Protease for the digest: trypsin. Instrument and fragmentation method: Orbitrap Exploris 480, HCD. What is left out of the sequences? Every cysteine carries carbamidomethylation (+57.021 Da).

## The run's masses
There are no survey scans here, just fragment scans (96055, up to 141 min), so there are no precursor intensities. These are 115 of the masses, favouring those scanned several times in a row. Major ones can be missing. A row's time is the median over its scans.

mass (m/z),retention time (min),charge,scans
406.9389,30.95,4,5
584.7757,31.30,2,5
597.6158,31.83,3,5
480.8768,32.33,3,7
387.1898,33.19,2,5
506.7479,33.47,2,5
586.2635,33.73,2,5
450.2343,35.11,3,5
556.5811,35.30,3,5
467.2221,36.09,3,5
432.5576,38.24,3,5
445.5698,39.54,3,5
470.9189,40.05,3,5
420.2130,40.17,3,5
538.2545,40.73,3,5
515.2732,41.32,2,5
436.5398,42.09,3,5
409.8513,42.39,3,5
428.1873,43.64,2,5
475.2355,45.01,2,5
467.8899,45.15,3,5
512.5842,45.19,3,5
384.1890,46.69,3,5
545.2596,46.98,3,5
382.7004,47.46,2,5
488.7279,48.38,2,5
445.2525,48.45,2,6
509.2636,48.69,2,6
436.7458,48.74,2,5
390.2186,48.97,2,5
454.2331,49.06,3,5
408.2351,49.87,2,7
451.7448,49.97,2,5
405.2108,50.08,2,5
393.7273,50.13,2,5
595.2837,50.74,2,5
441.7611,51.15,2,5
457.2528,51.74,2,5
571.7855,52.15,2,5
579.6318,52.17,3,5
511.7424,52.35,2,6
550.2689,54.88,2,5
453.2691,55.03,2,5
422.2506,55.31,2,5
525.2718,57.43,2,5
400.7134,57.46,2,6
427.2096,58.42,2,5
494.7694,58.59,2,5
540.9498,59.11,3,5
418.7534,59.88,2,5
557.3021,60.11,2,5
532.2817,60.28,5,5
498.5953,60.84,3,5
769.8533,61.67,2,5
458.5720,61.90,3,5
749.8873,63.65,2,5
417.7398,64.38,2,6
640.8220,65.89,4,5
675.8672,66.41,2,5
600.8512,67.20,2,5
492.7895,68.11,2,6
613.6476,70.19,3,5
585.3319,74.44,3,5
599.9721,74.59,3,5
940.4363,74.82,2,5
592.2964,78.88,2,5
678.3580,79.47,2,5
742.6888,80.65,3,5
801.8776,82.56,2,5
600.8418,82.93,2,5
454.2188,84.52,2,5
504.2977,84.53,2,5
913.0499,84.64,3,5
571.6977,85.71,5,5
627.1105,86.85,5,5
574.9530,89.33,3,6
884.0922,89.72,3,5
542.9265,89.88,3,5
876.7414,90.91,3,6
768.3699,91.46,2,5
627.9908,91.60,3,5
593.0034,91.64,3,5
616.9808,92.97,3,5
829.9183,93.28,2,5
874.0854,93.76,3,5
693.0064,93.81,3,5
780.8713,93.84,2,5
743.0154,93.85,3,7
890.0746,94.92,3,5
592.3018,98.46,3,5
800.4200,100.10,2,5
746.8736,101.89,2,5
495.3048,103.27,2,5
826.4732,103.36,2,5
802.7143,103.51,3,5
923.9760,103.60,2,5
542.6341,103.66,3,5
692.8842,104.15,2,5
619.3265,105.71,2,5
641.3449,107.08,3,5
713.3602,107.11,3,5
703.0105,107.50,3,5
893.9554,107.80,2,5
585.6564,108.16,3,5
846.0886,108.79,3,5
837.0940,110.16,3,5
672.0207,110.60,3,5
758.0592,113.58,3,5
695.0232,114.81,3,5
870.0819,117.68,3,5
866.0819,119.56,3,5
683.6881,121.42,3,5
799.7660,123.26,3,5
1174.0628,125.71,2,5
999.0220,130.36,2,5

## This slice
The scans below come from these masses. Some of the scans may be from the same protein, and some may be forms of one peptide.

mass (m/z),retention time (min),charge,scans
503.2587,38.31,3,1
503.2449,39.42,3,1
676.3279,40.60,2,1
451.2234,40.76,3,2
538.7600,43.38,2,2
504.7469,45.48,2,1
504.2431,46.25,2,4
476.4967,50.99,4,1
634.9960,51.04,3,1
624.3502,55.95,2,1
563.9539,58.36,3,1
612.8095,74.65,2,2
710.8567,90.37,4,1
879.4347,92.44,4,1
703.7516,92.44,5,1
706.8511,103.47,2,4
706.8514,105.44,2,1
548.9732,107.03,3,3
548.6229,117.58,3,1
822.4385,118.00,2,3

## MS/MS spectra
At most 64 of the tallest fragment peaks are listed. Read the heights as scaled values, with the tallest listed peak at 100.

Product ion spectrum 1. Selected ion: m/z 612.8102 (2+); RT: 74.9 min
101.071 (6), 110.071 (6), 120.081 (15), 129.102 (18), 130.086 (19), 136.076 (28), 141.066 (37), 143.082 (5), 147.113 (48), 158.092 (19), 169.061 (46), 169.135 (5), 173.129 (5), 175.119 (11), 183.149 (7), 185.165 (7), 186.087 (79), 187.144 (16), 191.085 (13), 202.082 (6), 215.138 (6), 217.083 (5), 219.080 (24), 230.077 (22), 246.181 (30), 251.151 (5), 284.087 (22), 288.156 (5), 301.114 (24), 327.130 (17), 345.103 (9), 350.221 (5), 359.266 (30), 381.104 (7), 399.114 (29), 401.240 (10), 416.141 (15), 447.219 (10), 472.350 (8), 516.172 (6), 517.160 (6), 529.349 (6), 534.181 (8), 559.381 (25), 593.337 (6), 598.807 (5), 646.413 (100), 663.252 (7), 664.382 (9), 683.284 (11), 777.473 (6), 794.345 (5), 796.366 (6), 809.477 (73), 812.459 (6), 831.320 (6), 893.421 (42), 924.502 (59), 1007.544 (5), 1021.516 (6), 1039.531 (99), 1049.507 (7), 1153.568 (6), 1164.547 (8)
Match: ANDDYSSILVK (confidence 99%)
Fragment matches:
| m/z | ion |
|---|---|
| 646.413 | y6 |
| 1039.531 | y9 |
| 186.087 | b2 |
| 809.477 | y7 |
| 924.502 | y8 |
| 147.113 | y1 |
| 169.061 | b2-NH3 |
| 246.181 | y2 |
| 359.266 | y3 |
| 399.114 | b4-NH3 |
| 136.076 | imm(Y) |
| 559.381 | y5 |
| 301.114 | b3 |
| 284.087 | b3-NH3 |
| 230.077 | int. ND |
| 130.086 | y1-NH3 |
| 158.092 | a2 |
| 129.102 | y1-H2O |
| 416.141 | b4 |
| 401.240 | int. SSIL |
| 345.103 | int. NDD |
| 472.350 | y4 |
| 1021.516 | y9-H2O |
| 1153.568 | y10 |
| 202.082 | int. ND-CO |
| 288.156 | int. SSI |

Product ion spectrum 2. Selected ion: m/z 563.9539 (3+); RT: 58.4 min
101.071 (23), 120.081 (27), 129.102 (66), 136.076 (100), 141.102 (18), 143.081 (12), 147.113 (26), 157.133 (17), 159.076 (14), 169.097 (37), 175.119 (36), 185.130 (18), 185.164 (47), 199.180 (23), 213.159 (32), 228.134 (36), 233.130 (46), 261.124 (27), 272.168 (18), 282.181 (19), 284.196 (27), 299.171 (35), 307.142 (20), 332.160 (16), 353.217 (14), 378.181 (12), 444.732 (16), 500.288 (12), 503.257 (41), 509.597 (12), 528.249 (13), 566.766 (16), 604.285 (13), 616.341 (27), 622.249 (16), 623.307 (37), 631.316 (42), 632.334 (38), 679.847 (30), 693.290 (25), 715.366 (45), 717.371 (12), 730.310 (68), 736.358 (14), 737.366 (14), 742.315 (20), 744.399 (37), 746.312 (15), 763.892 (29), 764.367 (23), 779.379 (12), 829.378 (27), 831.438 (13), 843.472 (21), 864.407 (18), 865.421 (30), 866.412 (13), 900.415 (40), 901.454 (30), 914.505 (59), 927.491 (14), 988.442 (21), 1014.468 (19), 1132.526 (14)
Match: YPAILEDEKQGEAAR (confidence 99%)
Fragment matches:
| m/z | ion |
|---|---|
| 136.076 | imm(Y) |
| 233.130 | a2 |
| 715.366 | y13^2 |
| 631.316 | y6 |
| 503.257 | y5 |
| 623.307 | y11^2 |
| 175.119 | y1 |
| 679.847 | y12^2 |
| 763.892 | y14^2 |
| 261.124 | b2 |
| 101.071 | imm(Q) |
| 282.181 | int. PAI |
| 566.766 | y10^2 |
| 444.732 | y8^2 |
| 332.160 | b3 |
| 1132.526 | y10 |
| 509.597 | y14^3 |
Looks chimeric with: VIAVQSTGVPR, 2+, precursor 563.83. Ions: b2 213.159, b3 284.196, y6 616.341, y7 744.399, y8 843.472, y9 914.505

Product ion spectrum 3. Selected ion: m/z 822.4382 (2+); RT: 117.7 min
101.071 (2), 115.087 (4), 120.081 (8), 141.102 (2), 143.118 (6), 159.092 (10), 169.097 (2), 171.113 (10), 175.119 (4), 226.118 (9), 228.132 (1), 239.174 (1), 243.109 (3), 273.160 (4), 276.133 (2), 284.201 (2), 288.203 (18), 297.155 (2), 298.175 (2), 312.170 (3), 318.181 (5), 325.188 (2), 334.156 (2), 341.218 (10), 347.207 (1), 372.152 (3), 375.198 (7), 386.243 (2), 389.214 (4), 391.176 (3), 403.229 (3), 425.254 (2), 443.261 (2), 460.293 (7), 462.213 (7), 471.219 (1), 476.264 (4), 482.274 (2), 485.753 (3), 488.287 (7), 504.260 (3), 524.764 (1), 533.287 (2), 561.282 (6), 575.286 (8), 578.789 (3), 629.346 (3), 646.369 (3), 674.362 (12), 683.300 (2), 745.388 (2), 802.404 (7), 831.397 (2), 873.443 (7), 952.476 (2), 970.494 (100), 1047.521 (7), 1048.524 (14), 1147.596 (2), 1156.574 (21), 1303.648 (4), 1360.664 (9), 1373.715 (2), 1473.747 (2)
Match: AVIGFWPAGAVGDDIR (confidence 90%)
Fragment matches:
| m/z | ion |
|---|---|
| 970.494 | y10 |
| 1156.574 | y11 |
| 288.203 | y2 |
| 674.362 | b6 |
| 159.092 | imm(W) |
| 171.113 | b2 |
| 341.218 | b4 |
| 1360.664 | y13 |
| 226.118 | int. PAG |
| 120.081 | imm(F) |
| 488.287 | b5 |
| 460.293 | a5 |
| 873.443 | y9 |
| 802.404 | y8 |
| 143.118 | a2 |
| 318.181 | int. IGF |
| 1303.648 | y12 |
| 175.119 | y1 |
| 646.369 | a6 |
| 403.229 | y3 |
| 504.260 | int. IGFW |
| 485.753 | y10^2 |
| 391.176 | int. GFW |
| 578.789 | y11^2 |
| 952.476 | y10-H2O |
| 141.102 | int. PA-CO |
| 745.388 | y7 |
| 334.156 | int. FW |
| 297.155 | int. PAGA |
| 169.097 | int. PA |
| 1473.747 | y14 |
| 228.132 | int. GAV |

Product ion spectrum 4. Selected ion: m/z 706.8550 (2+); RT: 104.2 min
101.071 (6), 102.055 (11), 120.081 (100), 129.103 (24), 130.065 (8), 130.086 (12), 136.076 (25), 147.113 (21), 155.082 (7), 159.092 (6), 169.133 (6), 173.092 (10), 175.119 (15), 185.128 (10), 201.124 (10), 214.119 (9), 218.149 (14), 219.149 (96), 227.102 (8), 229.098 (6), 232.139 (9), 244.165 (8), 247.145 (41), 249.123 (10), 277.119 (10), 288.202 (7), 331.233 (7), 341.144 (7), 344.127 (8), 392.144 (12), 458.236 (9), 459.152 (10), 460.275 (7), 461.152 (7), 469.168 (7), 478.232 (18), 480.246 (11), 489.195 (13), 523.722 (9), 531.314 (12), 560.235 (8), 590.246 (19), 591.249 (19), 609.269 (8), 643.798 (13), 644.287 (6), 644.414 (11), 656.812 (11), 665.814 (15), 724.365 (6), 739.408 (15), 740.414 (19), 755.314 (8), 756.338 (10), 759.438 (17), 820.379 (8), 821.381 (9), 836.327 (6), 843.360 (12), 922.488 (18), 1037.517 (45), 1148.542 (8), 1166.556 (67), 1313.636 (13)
Match: VFEDYDLAELAK (confidence 99%)
Fragment matches:
| m/z | ion |
|---|---|
| 120.081 | imm(F) |
| 219.149 | a2 |
| 1166.556 | y10 |
| 1037.517 | y9 |
| 247.145 | b2 |
| 136.076 | imm(Y) |
| 129.103 | y1-H2O |
| 147.113 | y1 |
| 922.488 | y8 |
| 759.438 | y7 |
| 218.149 | y2 |
| 1313.636 | y11 |
| 392.144 | int. FED |
| 130.086 | y1-NH3 |
| 531.314 | y5 |
| 102.055 | imm(E) |
| 249.123 | int. FE-CO |
| 201.124 | y2-NH3 |
| 277.119 | int. FE |
| 185.128 | int. LA |
| 1148.542 | y10-H2O |
| 331.233 | y3 |
| 460.275 | y4 |

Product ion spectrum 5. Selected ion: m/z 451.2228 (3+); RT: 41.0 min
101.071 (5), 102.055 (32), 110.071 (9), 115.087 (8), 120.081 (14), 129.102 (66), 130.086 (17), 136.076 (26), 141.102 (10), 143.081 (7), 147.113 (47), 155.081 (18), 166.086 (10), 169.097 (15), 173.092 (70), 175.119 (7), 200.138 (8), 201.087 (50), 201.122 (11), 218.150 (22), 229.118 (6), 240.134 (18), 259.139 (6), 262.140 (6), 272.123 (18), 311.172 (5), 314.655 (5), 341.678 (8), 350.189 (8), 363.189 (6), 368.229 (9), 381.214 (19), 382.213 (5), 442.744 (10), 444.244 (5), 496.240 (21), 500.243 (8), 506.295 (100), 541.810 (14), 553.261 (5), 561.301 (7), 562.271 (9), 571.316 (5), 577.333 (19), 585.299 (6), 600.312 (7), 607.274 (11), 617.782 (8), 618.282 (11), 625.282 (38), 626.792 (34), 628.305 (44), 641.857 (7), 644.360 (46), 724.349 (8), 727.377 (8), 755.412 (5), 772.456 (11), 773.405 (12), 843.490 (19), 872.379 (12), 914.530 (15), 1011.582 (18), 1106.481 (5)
Match: VERDQVEDYAK (confidence 99%)
Fragment matches:
| m/z | ion |
|---|---|
| 129.102 | y1-H2O |
| 147.113 | y1 |
| 628.305 | b5 |
| 625.282 | y5 |
| 626.792 | y10^2 |
| 102.055 | imm(E) |
| 136.076 | imm(Y) |
| 218.150 | y2 |
| 496.240 | y4 |
| 381.214 | y3 |
| 130.086 | y1-NH3 |
| 607.274 | y5-H2O |
| 201.122 | a2 |
| 618.282 | y10-NH3^2 |
| 562.271 | y9^2 |
| 200.138 | y2-H2O |
| 724.349 | y6 |
| 727.377 | b6 |
| 617.782 | y10-H2O^2 |
| 500.243 | b4 |
| 600.312 | a5 |
| 229.118 | b2 |
| 101.071 | imm(Q) |
| 314.655 | b5^2 |
| 553.261 | y9-H2O^2 |
Looks chimeric with: AEAAPAAKPALTDK, 3+, precursor 451.92. Ions: b2 201.087, y2 262.140, b3 272.123, y3 363.189, y6 644.360, y7 772.456, y8 843.490, y9 914.530, y10 1011.582

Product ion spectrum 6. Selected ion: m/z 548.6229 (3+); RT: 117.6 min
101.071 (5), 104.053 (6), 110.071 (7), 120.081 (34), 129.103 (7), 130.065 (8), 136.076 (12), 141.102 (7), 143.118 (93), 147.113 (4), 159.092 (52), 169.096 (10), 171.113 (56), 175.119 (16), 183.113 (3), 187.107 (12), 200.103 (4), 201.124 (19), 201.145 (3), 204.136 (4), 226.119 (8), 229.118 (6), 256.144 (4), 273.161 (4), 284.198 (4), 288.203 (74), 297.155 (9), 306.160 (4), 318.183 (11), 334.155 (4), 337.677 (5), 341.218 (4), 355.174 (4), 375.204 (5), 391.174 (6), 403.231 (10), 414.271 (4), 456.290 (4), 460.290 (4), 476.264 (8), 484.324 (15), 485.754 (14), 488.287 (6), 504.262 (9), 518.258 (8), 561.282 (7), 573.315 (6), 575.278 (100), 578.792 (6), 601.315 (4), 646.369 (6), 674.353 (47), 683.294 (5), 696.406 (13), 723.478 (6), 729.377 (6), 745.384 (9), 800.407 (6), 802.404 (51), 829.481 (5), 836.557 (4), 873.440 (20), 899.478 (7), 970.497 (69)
The same neutral mass as scan 3, at another charge and at about the same time. The peaks in common include that scan's y1, y2, y3, y7, y8, y9, y10^2 and y11^2.
Match: AVIGFWPAGAVGDDIR (confidence 99%)
Fragment matches:
| m/z | ion |
|---|---|
| 575.278 | y5 |
| 143.118 | a2 |
| 288.203 | y2 |
| 171.113 | b2 |
| 159.092 | imm(W) |
| 802.404 | y8 |
| 120.081 | imm(F) |
| 873.440 | y9 |
| 201.124 | int. DI-CO |
| 175.119 | y1 |
| 485.754 | y10^2 |
| 318.183 | int. IGF |
| 403.231 | y3 |
| 169.096 | int. PA |
| 745.384 | y7 |
| 504.262 | int. IGFW |
| 297.155 | int. PAGA |
| 226.119 | int. PAG |
| 518.258 | y4 |
| 899.478 | b9 |
| 141.102 | int. PA-CO |
| 578.792 | y11^2 |
| 391.174 | int. GFW |
| 488.287 | b5 |
| 229.118 | int. DI |
| 337.677 | y6^2 |
| 334.155 | int. FW |
| 284.198 | b3 |
| 355.174 | int. WPA |
| 200.103 | int. AGA |
| 306.160 | int. FW-CO |
| 341.218 | b4 |
| 460.290 | a5 |

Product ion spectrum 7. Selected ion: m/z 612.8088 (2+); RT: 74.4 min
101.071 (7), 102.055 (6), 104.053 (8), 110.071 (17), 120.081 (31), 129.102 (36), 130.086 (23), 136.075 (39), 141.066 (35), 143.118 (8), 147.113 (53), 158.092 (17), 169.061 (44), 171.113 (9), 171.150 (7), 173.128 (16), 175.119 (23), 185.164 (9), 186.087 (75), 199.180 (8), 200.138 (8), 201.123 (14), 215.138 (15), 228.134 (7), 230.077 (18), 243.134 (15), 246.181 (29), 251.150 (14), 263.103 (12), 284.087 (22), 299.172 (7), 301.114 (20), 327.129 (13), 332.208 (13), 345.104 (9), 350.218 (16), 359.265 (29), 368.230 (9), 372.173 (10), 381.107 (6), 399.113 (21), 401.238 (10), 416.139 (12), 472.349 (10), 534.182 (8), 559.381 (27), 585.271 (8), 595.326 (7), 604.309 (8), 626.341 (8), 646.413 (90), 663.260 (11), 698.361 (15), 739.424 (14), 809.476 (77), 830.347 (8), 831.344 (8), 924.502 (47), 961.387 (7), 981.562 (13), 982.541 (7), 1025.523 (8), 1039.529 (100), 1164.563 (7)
Same precursor as scan 1 and at about the same time. The peaks in common include scan 1's y2, y3, y4, y5, y6, y7, y8 and y9.
Match: ANDDYSSILVK (confidence 99%)
Fragment matches:
| m/z | ion |
|---|---|
| 1039.529 | y9 |
| 646.413 | y6 |
| 809.476 | y7 |
| 186.087 | b2 |
| 147.113 | y1 |
| 924.502 | y8 |
| 169.061 | b2-NH3 |
| 136.075 | imm(Y) |
| 129.102 | y1-H2O |
| 246.181 | y2 |
| 359.265 | y3 |
| 559.381 | y5 |
| 130.086 | y1-NH3 |
| 284.087 | b3-NH3 |
| 399.113 | b4-NH3 |
| 301.114 | b3 |
| 230.077 | int. ND |
| 158.092 | a2 |
| 173.128 | int. SI-CO |
| 201.123 | int. SI |
| 416.139 | b4 |
| 472.349 | y4 |
| 401.238 | int. SSIL |
| 345.104 | int. NDD |

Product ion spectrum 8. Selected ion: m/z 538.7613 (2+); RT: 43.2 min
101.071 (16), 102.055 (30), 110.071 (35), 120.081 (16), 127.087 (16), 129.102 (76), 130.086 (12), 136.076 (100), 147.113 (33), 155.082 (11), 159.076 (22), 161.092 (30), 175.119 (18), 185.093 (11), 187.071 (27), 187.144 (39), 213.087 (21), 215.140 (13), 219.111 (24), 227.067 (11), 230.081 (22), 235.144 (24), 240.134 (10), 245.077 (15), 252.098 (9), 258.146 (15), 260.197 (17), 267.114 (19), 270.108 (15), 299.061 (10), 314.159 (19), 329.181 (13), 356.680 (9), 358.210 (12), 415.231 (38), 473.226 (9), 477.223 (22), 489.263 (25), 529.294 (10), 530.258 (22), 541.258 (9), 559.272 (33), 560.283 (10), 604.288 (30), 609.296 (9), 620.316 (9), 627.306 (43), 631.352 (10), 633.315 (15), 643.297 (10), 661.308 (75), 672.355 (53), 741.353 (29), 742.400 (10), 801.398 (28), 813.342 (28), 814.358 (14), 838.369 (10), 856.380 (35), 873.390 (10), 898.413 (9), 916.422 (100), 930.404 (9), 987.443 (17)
Match: KAETEIEDAA (confidence 98%)
Fragment matches:
| m/z | ion |
|---|---|
| 916.422 | b8 |
| 672.355 | b6 |
| 559.272 | b5 |
| 161.092 | y2 |
| 102.055 | imm(E) |
| 801.398 | b7 |
| 329.181 | b3 |
| 541.258 | b5-H2O |
| 898.413 | b8-H2O |
| 930.404 | y9-H2O |

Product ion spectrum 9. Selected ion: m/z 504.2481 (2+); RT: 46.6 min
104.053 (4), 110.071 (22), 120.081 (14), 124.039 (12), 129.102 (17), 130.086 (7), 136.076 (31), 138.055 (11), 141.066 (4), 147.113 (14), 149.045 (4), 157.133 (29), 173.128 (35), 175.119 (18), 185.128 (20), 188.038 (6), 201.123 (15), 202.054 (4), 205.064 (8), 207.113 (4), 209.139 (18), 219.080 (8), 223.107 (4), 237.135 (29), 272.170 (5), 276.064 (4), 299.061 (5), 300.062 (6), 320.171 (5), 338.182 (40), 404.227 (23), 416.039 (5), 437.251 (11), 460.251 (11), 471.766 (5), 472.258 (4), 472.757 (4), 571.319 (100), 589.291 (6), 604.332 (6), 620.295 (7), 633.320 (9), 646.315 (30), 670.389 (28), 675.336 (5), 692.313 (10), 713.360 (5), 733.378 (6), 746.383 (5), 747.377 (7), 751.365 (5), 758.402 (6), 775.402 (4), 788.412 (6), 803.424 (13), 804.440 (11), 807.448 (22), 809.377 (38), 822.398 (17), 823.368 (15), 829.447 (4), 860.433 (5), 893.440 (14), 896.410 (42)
Match: GM(ox)GITEVER (confidence 30%); another sequence or form (confidence 70%)
Fragment matches:
| m/z | ion |
|---|---|
| 175.119 | y1 |
| 803.424 | y7 |
| 633.320 | y5 |
| 205.064 | b2 |
| 141.066 | b2-CH4SO |
| 104.053 | imm(M) |
Looks chimeric with: TVHVPLGER, 2+, precursor 504.29. Ions: b2 201.123, b3 338.182, b4 437.251, y5 571.319, y6 670.389, y7 807.448

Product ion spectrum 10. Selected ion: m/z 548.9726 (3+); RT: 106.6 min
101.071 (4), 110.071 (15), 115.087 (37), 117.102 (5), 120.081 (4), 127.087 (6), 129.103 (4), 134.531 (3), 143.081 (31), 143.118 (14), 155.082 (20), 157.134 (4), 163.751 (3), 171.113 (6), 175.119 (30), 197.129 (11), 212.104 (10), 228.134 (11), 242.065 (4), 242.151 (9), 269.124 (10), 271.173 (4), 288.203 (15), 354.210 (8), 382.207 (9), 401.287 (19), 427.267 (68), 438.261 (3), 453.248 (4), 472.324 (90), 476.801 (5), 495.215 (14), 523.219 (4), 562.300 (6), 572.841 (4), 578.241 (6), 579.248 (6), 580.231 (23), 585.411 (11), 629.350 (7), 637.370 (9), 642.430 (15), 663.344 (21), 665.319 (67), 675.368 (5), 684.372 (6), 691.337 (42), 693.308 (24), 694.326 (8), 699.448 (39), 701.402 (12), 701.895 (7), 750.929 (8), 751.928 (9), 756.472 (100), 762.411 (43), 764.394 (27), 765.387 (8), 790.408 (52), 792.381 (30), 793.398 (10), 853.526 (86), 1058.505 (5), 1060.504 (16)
Match: no confident match

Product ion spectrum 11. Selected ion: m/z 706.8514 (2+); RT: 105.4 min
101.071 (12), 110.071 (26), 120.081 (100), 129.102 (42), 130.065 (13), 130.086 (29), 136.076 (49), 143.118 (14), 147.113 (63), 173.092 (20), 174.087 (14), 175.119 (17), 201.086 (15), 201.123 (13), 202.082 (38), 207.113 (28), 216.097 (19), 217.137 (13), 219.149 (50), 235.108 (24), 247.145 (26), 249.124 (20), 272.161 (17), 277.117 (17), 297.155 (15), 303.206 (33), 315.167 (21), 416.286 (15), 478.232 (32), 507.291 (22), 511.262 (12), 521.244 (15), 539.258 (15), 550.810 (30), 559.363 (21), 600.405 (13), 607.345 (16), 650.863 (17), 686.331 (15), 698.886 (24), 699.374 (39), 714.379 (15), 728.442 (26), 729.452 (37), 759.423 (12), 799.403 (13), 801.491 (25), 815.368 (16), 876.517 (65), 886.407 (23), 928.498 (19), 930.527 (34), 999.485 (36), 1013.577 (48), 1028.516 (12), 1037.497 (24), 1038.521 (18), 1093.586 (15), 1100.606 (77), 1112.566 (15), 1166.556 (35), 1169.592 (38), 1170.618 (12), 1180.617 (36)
Same precursor as scan 4. Shared peaks include scan 4's b2, y1, y7 and y10.
Match: VFEDYDLAELAK (confidence 90%)
Fragment matches:
| m/z | ion |
|---|---|
| 120.081 | imm(F) |
| 147.113 | y1 |
| 219.149 | a2 |
| 136.076 | imm(Y) |
| 129.102 | y1-H2O |
| 1166.556 | y10 |
| 130.086 | y1-NH3 |
| 247.145 | b2 |
| 201.123 | y2-NH3 |
| 759.423 | y7 |

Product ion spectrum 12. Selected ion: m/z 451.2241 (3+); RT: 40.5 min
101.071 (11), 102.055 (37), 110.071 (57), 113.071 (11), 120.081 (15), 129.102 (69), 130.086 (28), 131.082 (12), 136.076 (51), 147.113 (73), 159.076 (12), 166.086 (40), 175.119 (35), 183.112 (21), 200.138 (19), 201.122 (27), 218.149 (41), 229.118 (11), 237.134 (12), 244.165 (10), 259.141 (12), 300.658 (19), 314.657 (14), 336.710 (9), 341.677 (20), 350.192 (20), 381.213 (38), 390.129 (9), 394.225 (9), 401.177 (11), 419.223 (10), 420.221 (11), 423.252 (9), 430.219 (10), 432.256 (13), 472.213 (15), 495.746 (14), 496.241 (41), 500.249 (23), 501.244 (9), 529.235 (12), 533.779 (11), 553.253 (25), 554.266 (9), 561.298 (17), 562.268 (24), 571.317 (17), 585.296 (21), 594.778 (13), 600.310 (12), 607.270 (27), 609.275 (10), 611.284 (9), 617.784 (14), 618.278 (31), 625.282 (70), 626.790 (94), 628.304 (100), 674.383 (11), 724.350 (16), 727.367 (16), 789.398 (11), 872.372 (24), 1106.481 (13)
The same precursor as scan 5 and at about the same time. Recurring here: scan 5's y1, y2, y3, y4, y5, y6, y9^2 and y10^2.
Match: VERDQVEDYAK (confidence 90%)
Fragment matches:
| m/z | ion |
|---|---|
| 628.304 | b5 |
| 626.790 | y10^2 |
| 147.113 | y1 |
| 625.282 | y5 |
| 129.102 | y1-H2O |
| 136.076 | imm(Y) |
| 218.149 | y2 |
| 496.241 | y4 |
| 381.213 | y3 |
| 102.055 | imm(E) |
| 618.278 | y10-NH3^2 |
| 130.086 | y1-NH3 |
| 201.122 | a2 |
| 607.270 | y5-H2O |
| 562.268 | y9^2 |
| 500.249 | b4 |
| 200.138 | y2-H2O |
| 727.367 | b6 |
| 724.350 | y6 |
| 617.784 | y10-H2O^2 |
| 314.657 | b5^2 |
| 600.310 | a5 |
| 529.235 | int. ERDQ |
| 229.118 | b2 |
| 401.177 | int. ERD |
| 101.071 | imm(Q) |
| 611.284 | b5-NH3 |

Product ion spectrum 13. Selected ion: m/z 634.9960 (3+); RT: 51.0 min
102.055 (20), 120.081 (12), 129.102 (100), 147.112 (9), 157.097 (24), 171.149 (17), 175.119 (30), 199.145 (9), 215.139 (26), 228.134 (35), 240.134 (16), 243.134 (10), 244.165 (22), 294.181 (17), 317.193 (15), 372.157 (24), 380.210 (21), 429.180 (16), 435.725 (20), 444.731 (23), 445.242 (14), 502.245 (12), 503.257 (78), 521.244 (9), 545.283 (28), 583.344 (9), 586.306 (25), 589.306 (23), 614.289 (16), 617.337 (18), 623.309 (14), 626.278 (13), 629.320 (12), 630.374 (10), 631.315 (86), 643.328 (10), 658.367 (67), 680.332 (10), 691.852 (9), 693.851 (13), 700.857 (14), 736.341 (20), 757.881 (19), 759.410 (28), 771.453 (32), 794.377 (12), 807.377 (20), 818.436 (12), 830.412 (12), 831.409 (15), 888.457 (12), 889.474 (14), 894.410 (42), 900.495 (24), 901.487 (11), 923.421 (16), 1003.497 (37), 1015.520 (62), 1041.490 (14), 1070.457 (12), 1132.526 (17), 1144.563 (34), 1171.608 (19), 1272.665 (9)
Relative to scan 2, this peptide measures about 213.13 Da heavier. The peaks in common include that scan's y1, y5, y6, y8^2, y10 and y11^2. Moved by the same mass: that scan's b3 to 545.283 (b5 here).
Match: GRYPAILEDEKQGEAAR (confidence 99%)
Fragment matches:
| m/z | ion |
|---|---|
| 631.315 | y6 |
| 503.257 | y5 |
| 658.367 | b6 |
| 1015.520 | b9 |
| 1144.563 | b10 |
| 771.453 | b7 |
| 175.119 | y1 |
| 759.410 | y7 |
| 545.283 | b5 |
| 215.139 | int. LE-CO |
| 900.495 | b8 |
| 444.731 | y8^2 |
| 380.210 | y7^2 |
| 102.055 | imm(E) |
| 435.725 | y8-H2O^2 |
| 1132.526 | y10 |
| 614.289 | y6-NH3 |
| 317.193 | y3 |
| 700.857 | b12^2 |
| 445.242 | int. YPAI |
| 623.309 | y11^2 |
| 502.245 | y9^2 |
| 888.457 | y8 |
| 629.320 | prec-NH3^3 |
| 243.134 | int. LE |
| 630.374 | a6 |
| 1272.665 | b11 |
| 691.852 | b12-H2O^2 |
Looks chimeric with: GVAFSAM(ox)GTAGQR, 2+, precursor 634.81. Ions: b2 157.097, b3 228.134, y6 589.306, y7 736.341, y8 807.377, y9 894.410

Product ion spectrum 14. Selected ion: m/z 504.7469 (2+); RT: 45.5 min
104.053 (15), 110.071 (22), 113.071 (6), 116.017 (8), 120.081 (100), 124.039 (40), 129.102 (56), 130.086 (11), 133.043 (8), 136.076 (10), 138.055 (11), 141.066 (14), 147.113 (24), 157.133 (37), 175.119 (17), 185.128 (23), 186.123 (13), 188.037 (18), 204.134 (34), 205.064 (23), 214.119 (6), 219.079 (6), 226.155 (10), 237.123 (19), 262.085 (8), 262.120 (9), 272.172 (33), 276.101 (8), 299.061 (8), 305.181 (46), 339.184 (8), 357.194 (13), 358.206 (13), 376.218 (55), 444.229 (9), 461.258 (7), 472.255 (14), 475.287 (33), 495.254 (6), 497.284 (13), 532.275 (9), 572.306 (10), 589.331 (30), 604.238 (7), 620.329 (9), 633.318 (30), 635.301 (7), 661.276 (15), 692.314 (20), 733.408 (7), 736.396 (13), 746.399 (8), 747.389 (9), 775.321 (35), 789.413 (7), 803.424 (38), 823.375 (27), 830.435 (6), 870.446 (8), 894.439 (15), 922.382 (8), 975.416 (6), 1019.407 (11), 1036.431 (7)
Match: GM(ox)GITEVER selected as M+1 (confidence 85%); another sequence or form (confidence 15%)
Fragment matches:
| m/z | ion |
|---|---|
| 803.424 | y7 |
| 633.318 | y5 |
| 205.064 | b2 |
| 175.119 | y1 |
| 104.053 | imm(M) |
| 141.066 | b2-CH4SO |
| 532.275 | y4 |
| 262.085 | b3 |
| 746.399 | y6 |

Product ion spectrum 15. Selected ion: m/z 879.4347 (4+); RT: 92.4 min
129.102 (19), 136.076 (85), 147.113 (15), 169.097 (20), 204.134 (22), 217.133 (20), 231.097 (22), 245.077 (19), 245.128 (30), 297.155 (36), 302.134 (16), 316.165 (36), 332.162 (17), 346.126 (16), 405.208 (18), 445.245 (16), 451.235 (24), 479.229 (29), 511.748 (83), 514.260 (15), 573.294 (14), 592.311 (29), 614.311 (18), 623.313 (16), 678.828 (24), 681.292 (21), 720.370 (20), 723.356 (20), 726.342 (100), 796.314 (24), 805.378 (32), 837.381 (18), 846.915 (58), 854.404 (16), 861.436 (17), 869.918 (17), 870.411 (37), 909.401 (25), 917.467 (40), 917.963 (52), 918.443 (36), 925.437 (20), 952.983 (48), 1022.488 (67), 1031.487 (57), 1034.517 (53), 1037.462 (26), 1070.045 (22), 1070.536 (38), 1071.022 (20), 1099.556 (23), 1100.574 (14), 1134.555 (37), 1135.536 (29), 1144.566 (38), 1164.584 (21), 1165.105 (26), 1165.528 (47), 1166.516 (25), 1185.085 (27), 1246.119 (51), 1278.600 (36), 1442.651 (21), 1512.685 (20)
Match: DETLSKEDLITEAYAGIRPAPGYPAQPDHTEK selected as M+2 (confidence 99%)
Fragment matches:
| m/z | ion |
|---|---|
| 726.342 | y6 |
| 136.076 | imm(Y) |
| 511.748 | y9^2 |
| 1022.488 | y9 |
| 1031.487 | b9 |
| 1034.517 | y19^2 |
| 917.963 | y17^2+i |
| 1246.119 | b23^2 |
| 952.983 | y18^2 |
| 917.467 | y17^2 |
| 1144.566 | b10 |
| 1134.555 | y21^2 |
| 297.155 | int. PAQ |
| 1185.085 | y22^2 |
| 678.828 | b12-H2O^2 |
| 231.097 | int. ET |
| 1070.045 | y20^2 |
| 1164.584 | b22^2 |
| 925.437 | y8 |
| 169.097 | int. PA |
| 723.356 | b13^2 |
| 129.102 | y1-H2O |
| 245.077 | b2 |
| 837.381 | y7-NH3 |
| 614.311 | b11-H2O^2 |
| 332.162 | int. YPA |
| 854.404 | y7 |
| 346.126 | b3 |
| 623.313 | b11^2 |
| 302.134 | int. TEA |
| 147.113 | y1 |
| 514.260 | y4 |

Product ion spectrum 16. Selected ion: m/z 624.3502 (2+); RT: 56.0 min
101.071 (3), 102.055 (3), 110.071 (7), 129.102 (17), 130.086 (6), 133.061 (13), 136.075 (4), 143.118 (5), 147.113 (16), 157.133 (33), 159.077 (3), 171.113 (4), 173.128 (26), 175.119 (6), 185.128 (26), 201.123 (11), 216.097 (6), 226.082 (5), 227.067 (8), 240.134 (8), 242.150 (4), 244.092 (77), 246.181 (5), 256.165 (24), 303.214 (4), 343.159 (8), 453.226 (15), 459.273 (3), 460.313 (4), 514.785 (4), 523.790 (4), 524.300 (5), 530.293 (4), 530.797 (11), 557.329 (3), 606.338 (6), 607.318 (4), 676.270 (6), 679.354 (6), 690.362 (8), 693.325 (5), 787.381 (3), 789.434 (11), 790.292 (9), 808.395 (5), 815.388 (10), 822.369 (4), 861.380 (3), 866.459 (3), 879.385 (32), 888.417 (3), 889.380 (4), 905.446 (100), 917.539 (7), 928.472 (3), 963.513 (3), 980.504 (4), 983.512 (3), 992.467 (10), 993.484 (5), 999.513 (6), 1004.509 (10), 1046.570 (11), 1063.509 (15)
Match: none found
A peptide near this m/z would explain some peaks: SIEKVDDLTVK, 2+, precursor 623.85. Ions: y1 147.113, b2 201.123, y2 246.181, y4 460.313, b5 557.329, y6 690.362, b7 787.381, y7 789.434, y9 1046.570

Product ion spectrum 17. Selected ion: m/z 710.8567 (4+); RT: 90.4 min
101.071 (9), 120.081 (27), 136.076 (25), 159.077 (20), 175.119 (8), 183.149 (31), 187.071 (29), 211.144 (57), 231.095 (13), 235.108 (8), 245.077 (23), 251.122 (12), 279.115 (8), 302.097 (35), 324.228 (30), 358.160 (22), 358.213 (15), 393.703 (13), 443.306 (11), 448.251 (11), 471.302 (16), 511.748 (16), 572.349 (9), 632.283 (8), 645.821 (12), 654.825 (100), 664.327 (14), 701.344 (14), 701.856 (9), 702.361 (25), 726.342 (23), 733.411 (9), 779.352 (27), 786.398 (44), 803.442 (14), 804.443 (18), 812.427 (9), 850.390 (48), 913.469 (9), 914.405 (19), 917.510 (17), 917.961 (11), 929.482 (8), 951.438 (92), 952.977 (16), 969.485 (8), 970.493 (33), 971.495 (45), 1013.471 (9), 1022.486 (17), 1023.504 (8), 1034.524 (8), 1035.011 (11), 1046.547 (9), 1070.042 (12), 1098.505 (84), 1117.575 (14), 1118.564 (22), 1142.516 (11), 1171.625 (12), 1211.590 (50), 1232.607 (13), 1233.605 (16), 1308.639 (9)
Match: EDLITEAYAGIRPAPGYPAQPDHTEK selected as M+1 (confidence 85%); another sequence or form (confidence 15%)
Fragment matches:
| m/z | ion |
|---|---|
| 136.076 | imm(Y) |
| 726.342 | y6 |
| 245.077 | b2 |
| 358.160 | b3 |
| 1022.486 | y9 |
| 952.977 | y18^2 |
| 511.748 | y9^2 |
| 701.344 | b6 |
| 1232.607 | y23-H2O^2 |
| 1070.042 | y20^2 |
| 101.071 | imm(Q) |
| 1034.524 | y19^2 |

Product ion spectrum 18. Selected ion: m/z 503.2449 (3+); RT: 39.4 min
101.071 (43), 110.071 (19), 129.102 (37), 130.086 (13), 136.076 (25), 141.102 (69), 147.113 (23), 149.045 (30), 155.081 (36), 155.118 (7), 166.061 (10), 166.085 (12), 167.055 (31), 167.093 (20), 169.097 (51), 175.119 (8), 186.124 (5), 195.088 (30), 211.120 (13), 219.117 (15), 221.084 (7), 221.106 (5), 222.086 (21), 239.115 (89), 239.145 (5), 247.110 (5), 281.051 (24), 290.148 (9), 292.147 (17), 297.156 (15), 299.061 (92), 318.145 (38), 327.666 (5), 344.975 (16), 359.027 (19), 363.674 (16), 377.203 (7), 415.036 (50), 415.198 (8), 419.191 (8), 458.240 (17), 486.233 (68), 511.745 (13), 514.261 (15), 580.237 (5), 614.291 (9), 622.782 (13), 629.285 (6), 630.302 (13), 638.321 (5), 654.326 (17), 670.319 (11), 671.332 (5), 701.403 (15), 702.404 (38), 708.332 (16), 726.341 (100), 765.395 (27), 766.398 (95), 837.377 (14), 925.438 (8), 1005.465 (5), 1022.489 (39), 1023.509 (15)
Match: PAPGYPAQPDHTEK (confidence 99%)
Fragment matches:
| m/z | ion |
|---|---|
| 726.341 | y6 |
| 141.102 | a2 |
| 486.233 | b5 |
| 169.097 | b2 |
| 101.071 | imm(Q) |
| 1022.489 | y9 |
| 318.145 | int. PGY |
| 129.102 | y1-H2O |
| 136.076 | imm(Y) |
| 147.113 | y1 |
| 110.071 | imm(H) |
| 458.240 | a5 |
| 654.326 | b7 |
| 708.332 | y6-H2O |
| 363.674 | y6^2 |
| 514.261 | y4 |
| 297.156 | int. PAQ |
| 837.377 | y7-NH3 |
| 511.745 | y9^2 |
| 130.086 | y1-NH3 |
| 670.319 | y12^2 |
| 614.291 | int. PGYPAQ |
| 925.438 | y8 |
| 415.198 | int. PGYP |
| 419.191 | y7-NH3^2 |
| 377.203 | y3 |
| 629.285 | y5 |
| 1005.465 | y9-NH3 |
| 580.237 | int. PDHTE |

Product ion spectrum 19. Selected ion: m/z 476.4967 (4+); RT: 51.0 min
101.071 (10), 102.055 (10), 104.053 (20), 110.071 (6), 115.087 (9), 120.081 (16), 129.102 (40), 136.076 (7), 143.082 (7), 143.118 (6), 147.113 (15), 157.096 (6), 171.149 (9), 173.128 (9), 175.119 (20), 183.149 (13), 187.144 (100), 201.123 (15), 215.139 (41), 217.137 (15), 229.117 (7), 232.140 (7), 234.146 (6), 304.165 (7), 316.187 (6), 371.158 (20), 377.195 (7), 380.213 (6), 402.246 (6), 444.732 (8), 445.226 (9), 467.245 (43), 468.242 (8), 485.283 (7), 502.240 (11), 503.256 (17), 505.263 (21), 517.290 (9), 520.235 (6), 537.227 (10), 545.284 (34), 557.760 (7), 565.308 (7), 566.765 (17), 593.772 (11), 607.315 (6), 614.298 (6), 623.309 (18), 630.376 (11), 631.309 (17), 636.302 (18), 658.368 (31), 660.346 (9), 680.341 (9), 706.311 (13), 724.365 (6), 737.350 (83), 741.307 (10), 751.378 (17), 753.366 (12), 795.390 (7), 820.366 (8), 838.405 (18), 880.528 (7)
Same neutral mass as scan 13, at another charge and at about the same time. The peaks in common include scan 13's b6, y1, y5, y6, y7^2, y8^2, y9^2 and y11^2.
Match: GRYPAILEDEKQGEAAR (confidence 99%)
Fragment matches:
| m/z | ion |
|---|---|
| 545.284 | b5 |
| 658.368 | b6 |
| 175.119 | y1 |
| 623.309 | y11^2 |
| 566.765 | y10^2 |
| 503.256 | y5 |
| 631.309 | y6 |
| 630.376 | a6 |
| 502.240 | y9^2 |
| 101.071 | imm(Q) |
| 102.055 | imm(E) |
| 517.290 | a5 |
| 444.732 | y8^2 |
| 136.076 | imm(Y) |
| 557.760 | y10-H2O^2 |
| 377.195 | b3 |
| 380.213 | y7^2 |

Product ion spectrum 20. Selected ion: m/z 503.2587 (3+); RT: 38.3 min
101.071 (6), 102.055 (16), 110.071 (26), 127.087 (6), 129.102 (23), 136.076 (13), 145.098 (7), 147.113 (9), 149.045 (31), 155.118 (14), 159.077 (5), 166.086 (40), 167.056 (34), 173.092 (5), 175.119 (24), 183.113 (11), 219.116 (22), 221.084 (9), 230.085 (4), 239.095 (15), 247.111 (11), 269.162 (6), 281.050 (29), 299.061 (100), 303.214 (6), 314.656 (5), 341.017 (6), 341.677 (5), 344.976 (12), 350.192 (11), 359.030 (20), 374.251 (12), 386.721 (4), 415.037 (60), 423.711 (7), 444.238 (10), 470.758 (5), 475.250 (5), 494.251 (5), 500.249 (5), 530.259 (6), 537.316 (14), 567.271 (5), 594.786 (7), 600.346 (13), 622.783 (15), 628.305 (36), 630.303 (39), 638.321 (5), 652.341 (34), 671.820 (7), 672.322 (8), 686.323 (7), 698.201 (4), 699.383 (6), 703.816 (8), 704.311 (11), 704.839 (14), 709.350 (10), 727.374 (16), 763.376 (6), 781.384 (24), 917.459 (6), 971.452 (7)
Relative to scan 12, this peptide measures about 156.10 Da heavier. The peaks in common include that scan's b4, b5, b5^2 and b6. Moved by the same mass: that scan's y1 to 303.214 (y2 here), y2 to 374.251 (y3 here), y3 to 537.316 (y4 here), y4 to 652.341 (y5 here), y5 to 781.384 (y6 here).
Match: VERDQVEDYAKR (confidence 90%)
Fragment matches:
| m/z | ion |
|---|---|
| 628.305 | b5 |
| 652.341 | y5 |
| 781.384 | y6 |
| 175.119 | y1 |
| 102.055 | imm(E) |
| 727.374 | b6 |
| 704.839 | y11^2 |
| 537.316 | y4 |
| 136.076 | imm(Y) |
| 374.251 | y3 |
| 971.452 | b8 |
| 699.383 | a6 |
| 269.162 | y4^2 |
| 303.214 | y2 |
| 101.071 | imm(Q) |
| 763.376 | y6-H2O |
| 500.249 | b4 |
| 314.656 | b5^2 |

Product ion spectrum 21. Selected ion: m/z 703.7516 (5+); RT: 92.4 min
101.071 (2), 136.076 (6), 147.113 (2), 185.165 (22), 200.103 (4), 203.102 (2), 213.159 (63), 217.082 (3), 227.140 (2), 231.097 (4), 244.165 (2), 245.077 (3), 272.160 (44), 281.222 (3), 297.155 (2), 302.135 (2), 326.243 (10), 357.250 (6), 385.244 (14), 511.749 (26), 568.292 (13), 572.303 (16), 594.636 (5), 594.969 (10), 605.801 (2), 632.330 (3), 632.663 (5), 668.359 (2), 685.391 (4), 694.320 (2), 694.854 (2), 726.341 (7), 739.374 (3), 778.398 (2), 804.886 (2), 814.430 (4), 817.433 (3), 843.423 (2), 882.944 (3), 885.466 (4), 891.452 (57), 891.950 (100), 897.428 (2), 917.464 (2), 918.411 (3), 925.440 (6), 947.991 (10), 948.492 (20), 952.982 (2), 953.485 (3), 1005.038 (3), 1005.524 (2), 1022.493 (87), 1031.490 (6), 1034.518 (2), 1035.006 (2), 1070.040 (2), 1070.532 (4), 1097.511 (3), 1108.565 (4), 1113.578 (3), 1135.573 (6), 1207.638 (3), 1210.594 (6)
Match: DETLSKEDLITEAYAGIRPAPGYPAQPDHTEK selected as M+2 (confidence 90%)
Fragment matches:
| m/z | ion |
|---|---|
| 1022.493 | y9 |
| 511.749 | y9^2 |
| 726.341 | y6 |
| 1031.490 | b9 |
| 136.076 | imm(Y) |
| 925.440 | y8 |
| 1070.532 | y20^2+i |
| 918.411 | b8 |
| 245.077 | b2 |
| 953.485 | y18^2+i |
| 217.082 | a2 |
| 1070.040 | y20^2 |
| 917.464 | y17^2 |
| 952.982 | y18^2 |
| 804.886 | b14^2 |
| 147.113 | y1 |
| 297.155 | int. PAQ |
| 302.135 | int. TEA |
| 101.071 | imm(Q) |
| 1034.518 | y19^2 |

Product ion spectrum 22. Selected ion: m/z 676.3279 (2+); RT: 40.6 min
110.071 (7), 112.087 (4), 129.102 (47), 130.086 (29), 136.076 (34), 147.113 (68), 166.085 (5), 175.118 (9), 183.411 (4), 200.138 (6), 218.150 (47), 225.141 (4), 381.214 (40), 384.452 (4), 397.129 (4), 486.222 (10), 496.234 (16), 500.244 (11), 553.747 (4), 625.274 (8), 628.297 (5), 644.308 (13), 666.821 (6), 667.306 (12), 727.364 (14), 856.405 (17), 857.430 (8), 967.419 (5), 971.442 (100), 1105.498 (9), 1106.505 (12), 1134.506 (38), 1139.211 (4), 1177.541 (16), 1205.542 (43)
The same neutral mass as scan 5, in a different charge state and at about the same time. Recurring here: scan 5's b4, b5, b6, y1, y2, y3, y4 and y5.
Match: VERDQVEDYAK (confidence 99%)
Fragment matches:
| m/z | ion |
|---|---|
| 971.442 | b8 |
| 147.113 | y1 |
| 129.102 | y1-H2O |
| 218.150 | y2 |
| 1205.542 | b10 |
| 381.214 | y3 |
| 1134.506 | b9 |
| 136.076 | imm(Y) |
| 130.086 | y1-NH3 |
| 856.405 | b7 |
| 496.234 | y4 |
| 1177.541 | a10 |
| 727.364 | b6 |
| 1106.505 | y9-NH3 |
| 667.306 | prec-H2O^2 |
| 500.244 | b4 |
| 486.222 | b8^2 |
| 625.274 | y5 |
| 200.138 | y2-H2O |
| 967.419 | y8 |
| 628.297 | b5 |
| 553.747 | y9-NH3^2 |
| 112.087 | imm(R-NH3) |

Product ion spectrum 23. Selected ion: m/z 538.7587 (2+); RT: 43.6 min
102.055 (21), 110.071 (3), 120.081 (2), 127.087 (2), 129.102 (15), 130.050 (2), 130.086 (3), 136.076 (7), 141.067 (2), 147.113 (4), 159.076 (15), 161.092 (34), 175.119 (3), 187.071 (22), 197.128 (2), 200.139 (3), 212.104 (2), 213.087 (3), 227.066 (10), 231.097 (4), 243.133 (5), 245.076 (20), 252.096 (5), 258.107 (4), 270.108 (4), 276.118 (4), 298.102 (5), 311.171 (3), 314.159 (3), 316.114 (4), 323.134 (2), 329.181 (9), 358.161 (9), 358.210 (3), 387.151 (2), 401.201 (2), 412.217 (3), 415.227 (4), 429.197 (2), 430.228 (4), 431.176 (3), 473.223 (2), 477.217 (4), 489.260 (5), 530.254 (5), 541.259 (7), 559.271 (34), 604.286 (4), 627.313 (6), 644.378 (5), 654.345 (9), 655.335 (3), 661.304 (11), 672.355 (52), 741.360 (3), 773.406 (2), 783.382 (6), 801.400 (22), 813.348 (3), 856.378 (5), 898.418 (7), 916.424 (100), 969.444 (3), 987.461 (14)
The same precursor as scan 8 and at about the same time. Recurring here: scan 8's b3, b5, b6, b7, b8 and y2.
Match: KAETEIEDAA (confidence 99%)
Fragment matches:
| m/z | ion |
|---|---|
| 916.424 | b8 |
| 672.355 | b6 |
| 559.271 | b5 |
| 161.092 | y2 |
| 801.400 | b7 |
| 187.071 | int. DA |
| 102.055 | imm(E) |
| 245.076 | int. ED |
| 159.076 | int. DA-CO |
| 987.461 | b9 |
| 227.066 | int. ED-H2O |
| 654.345 | b6-H2O |
| 329.181 | b3 |
| 358.161 | int. IED |
| 898.418 | b8-H2O |
| 541.259 | b5-H2O |
| 783.382 | b7-H2O |
| 298.102 | int. EDA-H2O |
| 243.133 | int. EI |
| 276.118 | y3 |
| 430.228 | b4 |
| 316.114 | int. EDA |
| 231.097 | int. ET |
| 258.107 | y3-H2O |
| 655.335 | b6-NH3 |
| 969.444 | b9-H2O |
| 213.087 | int. ET-H2O |
| 431.176 | int. AETE |
| 412.217 | b4-H2O |
| 200.139 | b2 |
| 311.171 | b3-H2O |
| 773.406 | a7 |
| 387.151 | y4-H2O |
| 473.223 | int. ETEI |
| 429.197 | int. IEDA |
| 401.201 | b7^2 |

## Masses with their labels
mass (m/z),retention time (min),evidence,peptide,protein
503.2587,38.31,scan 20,VERDQVEDYAKR,metH
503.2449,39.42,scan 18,PAPGYPAQPDHTEK,metH
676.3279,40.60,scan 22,VERDQVEDYAK,metH
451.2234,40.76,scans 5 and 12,VERDQVEDYAK,metH
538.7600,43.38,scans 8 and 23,KAETEIEDAA,metH
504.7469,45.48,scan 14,GM(ox)GITEVER selected as M+1,metH
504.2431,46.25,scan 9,GM(ox)GITEVER (only a guess),"metH, if the peptide is right"
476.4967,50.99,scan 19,GRYPAILEDEKQGEAAR,metH
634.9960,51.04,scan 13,GRYPAILEDEKQGEAAR,metH
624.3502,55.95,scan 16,unlabelled,-
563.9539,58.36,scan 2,YPAILEDEKQGEAAR,metH
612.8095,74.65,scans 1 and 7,ANDDYSSILVK,metH
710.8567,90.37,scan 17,EDLITEAYAGIRPAPGYPAQPDHTEK selected as M+1,metH
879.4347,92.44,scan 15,DETLSKEDLITEAYAGIRPAPGYPAQPDHTEK selected as M+2,metH
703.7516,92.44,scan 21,DETLSKEDLITEAYAGIRPAPGYPAQPDHTEK selected as M+2,metH
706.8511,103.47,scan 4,VFEDYDLAELAK,metH
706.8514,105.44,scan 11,VFEDYDLAELAK,metH
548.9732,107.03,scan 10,unlabelled,-
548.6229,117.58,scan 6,AVIGFWPAGAVGDDIR,metH
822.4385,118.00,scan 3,AVIGFWPAGAVGDDIR,metH

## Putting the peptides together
- Scans 1, 2, 3, 4, 5, 6, 7, 8, 11, 12, 13, 14, 15, 17, 18, 19, 20, 21, 22 and 23: 12 peptides of Methionine synthase (metH, A0A8G2IUG0, Rhizobium leguminosarum). These scans cover residues 951-962, 977-993, 1016-1031, 1099-1109, 1137-1168, 1215-1226, 1228-1236 and 1248-1257 of its 1257 residues. Scan 9 may belong here too.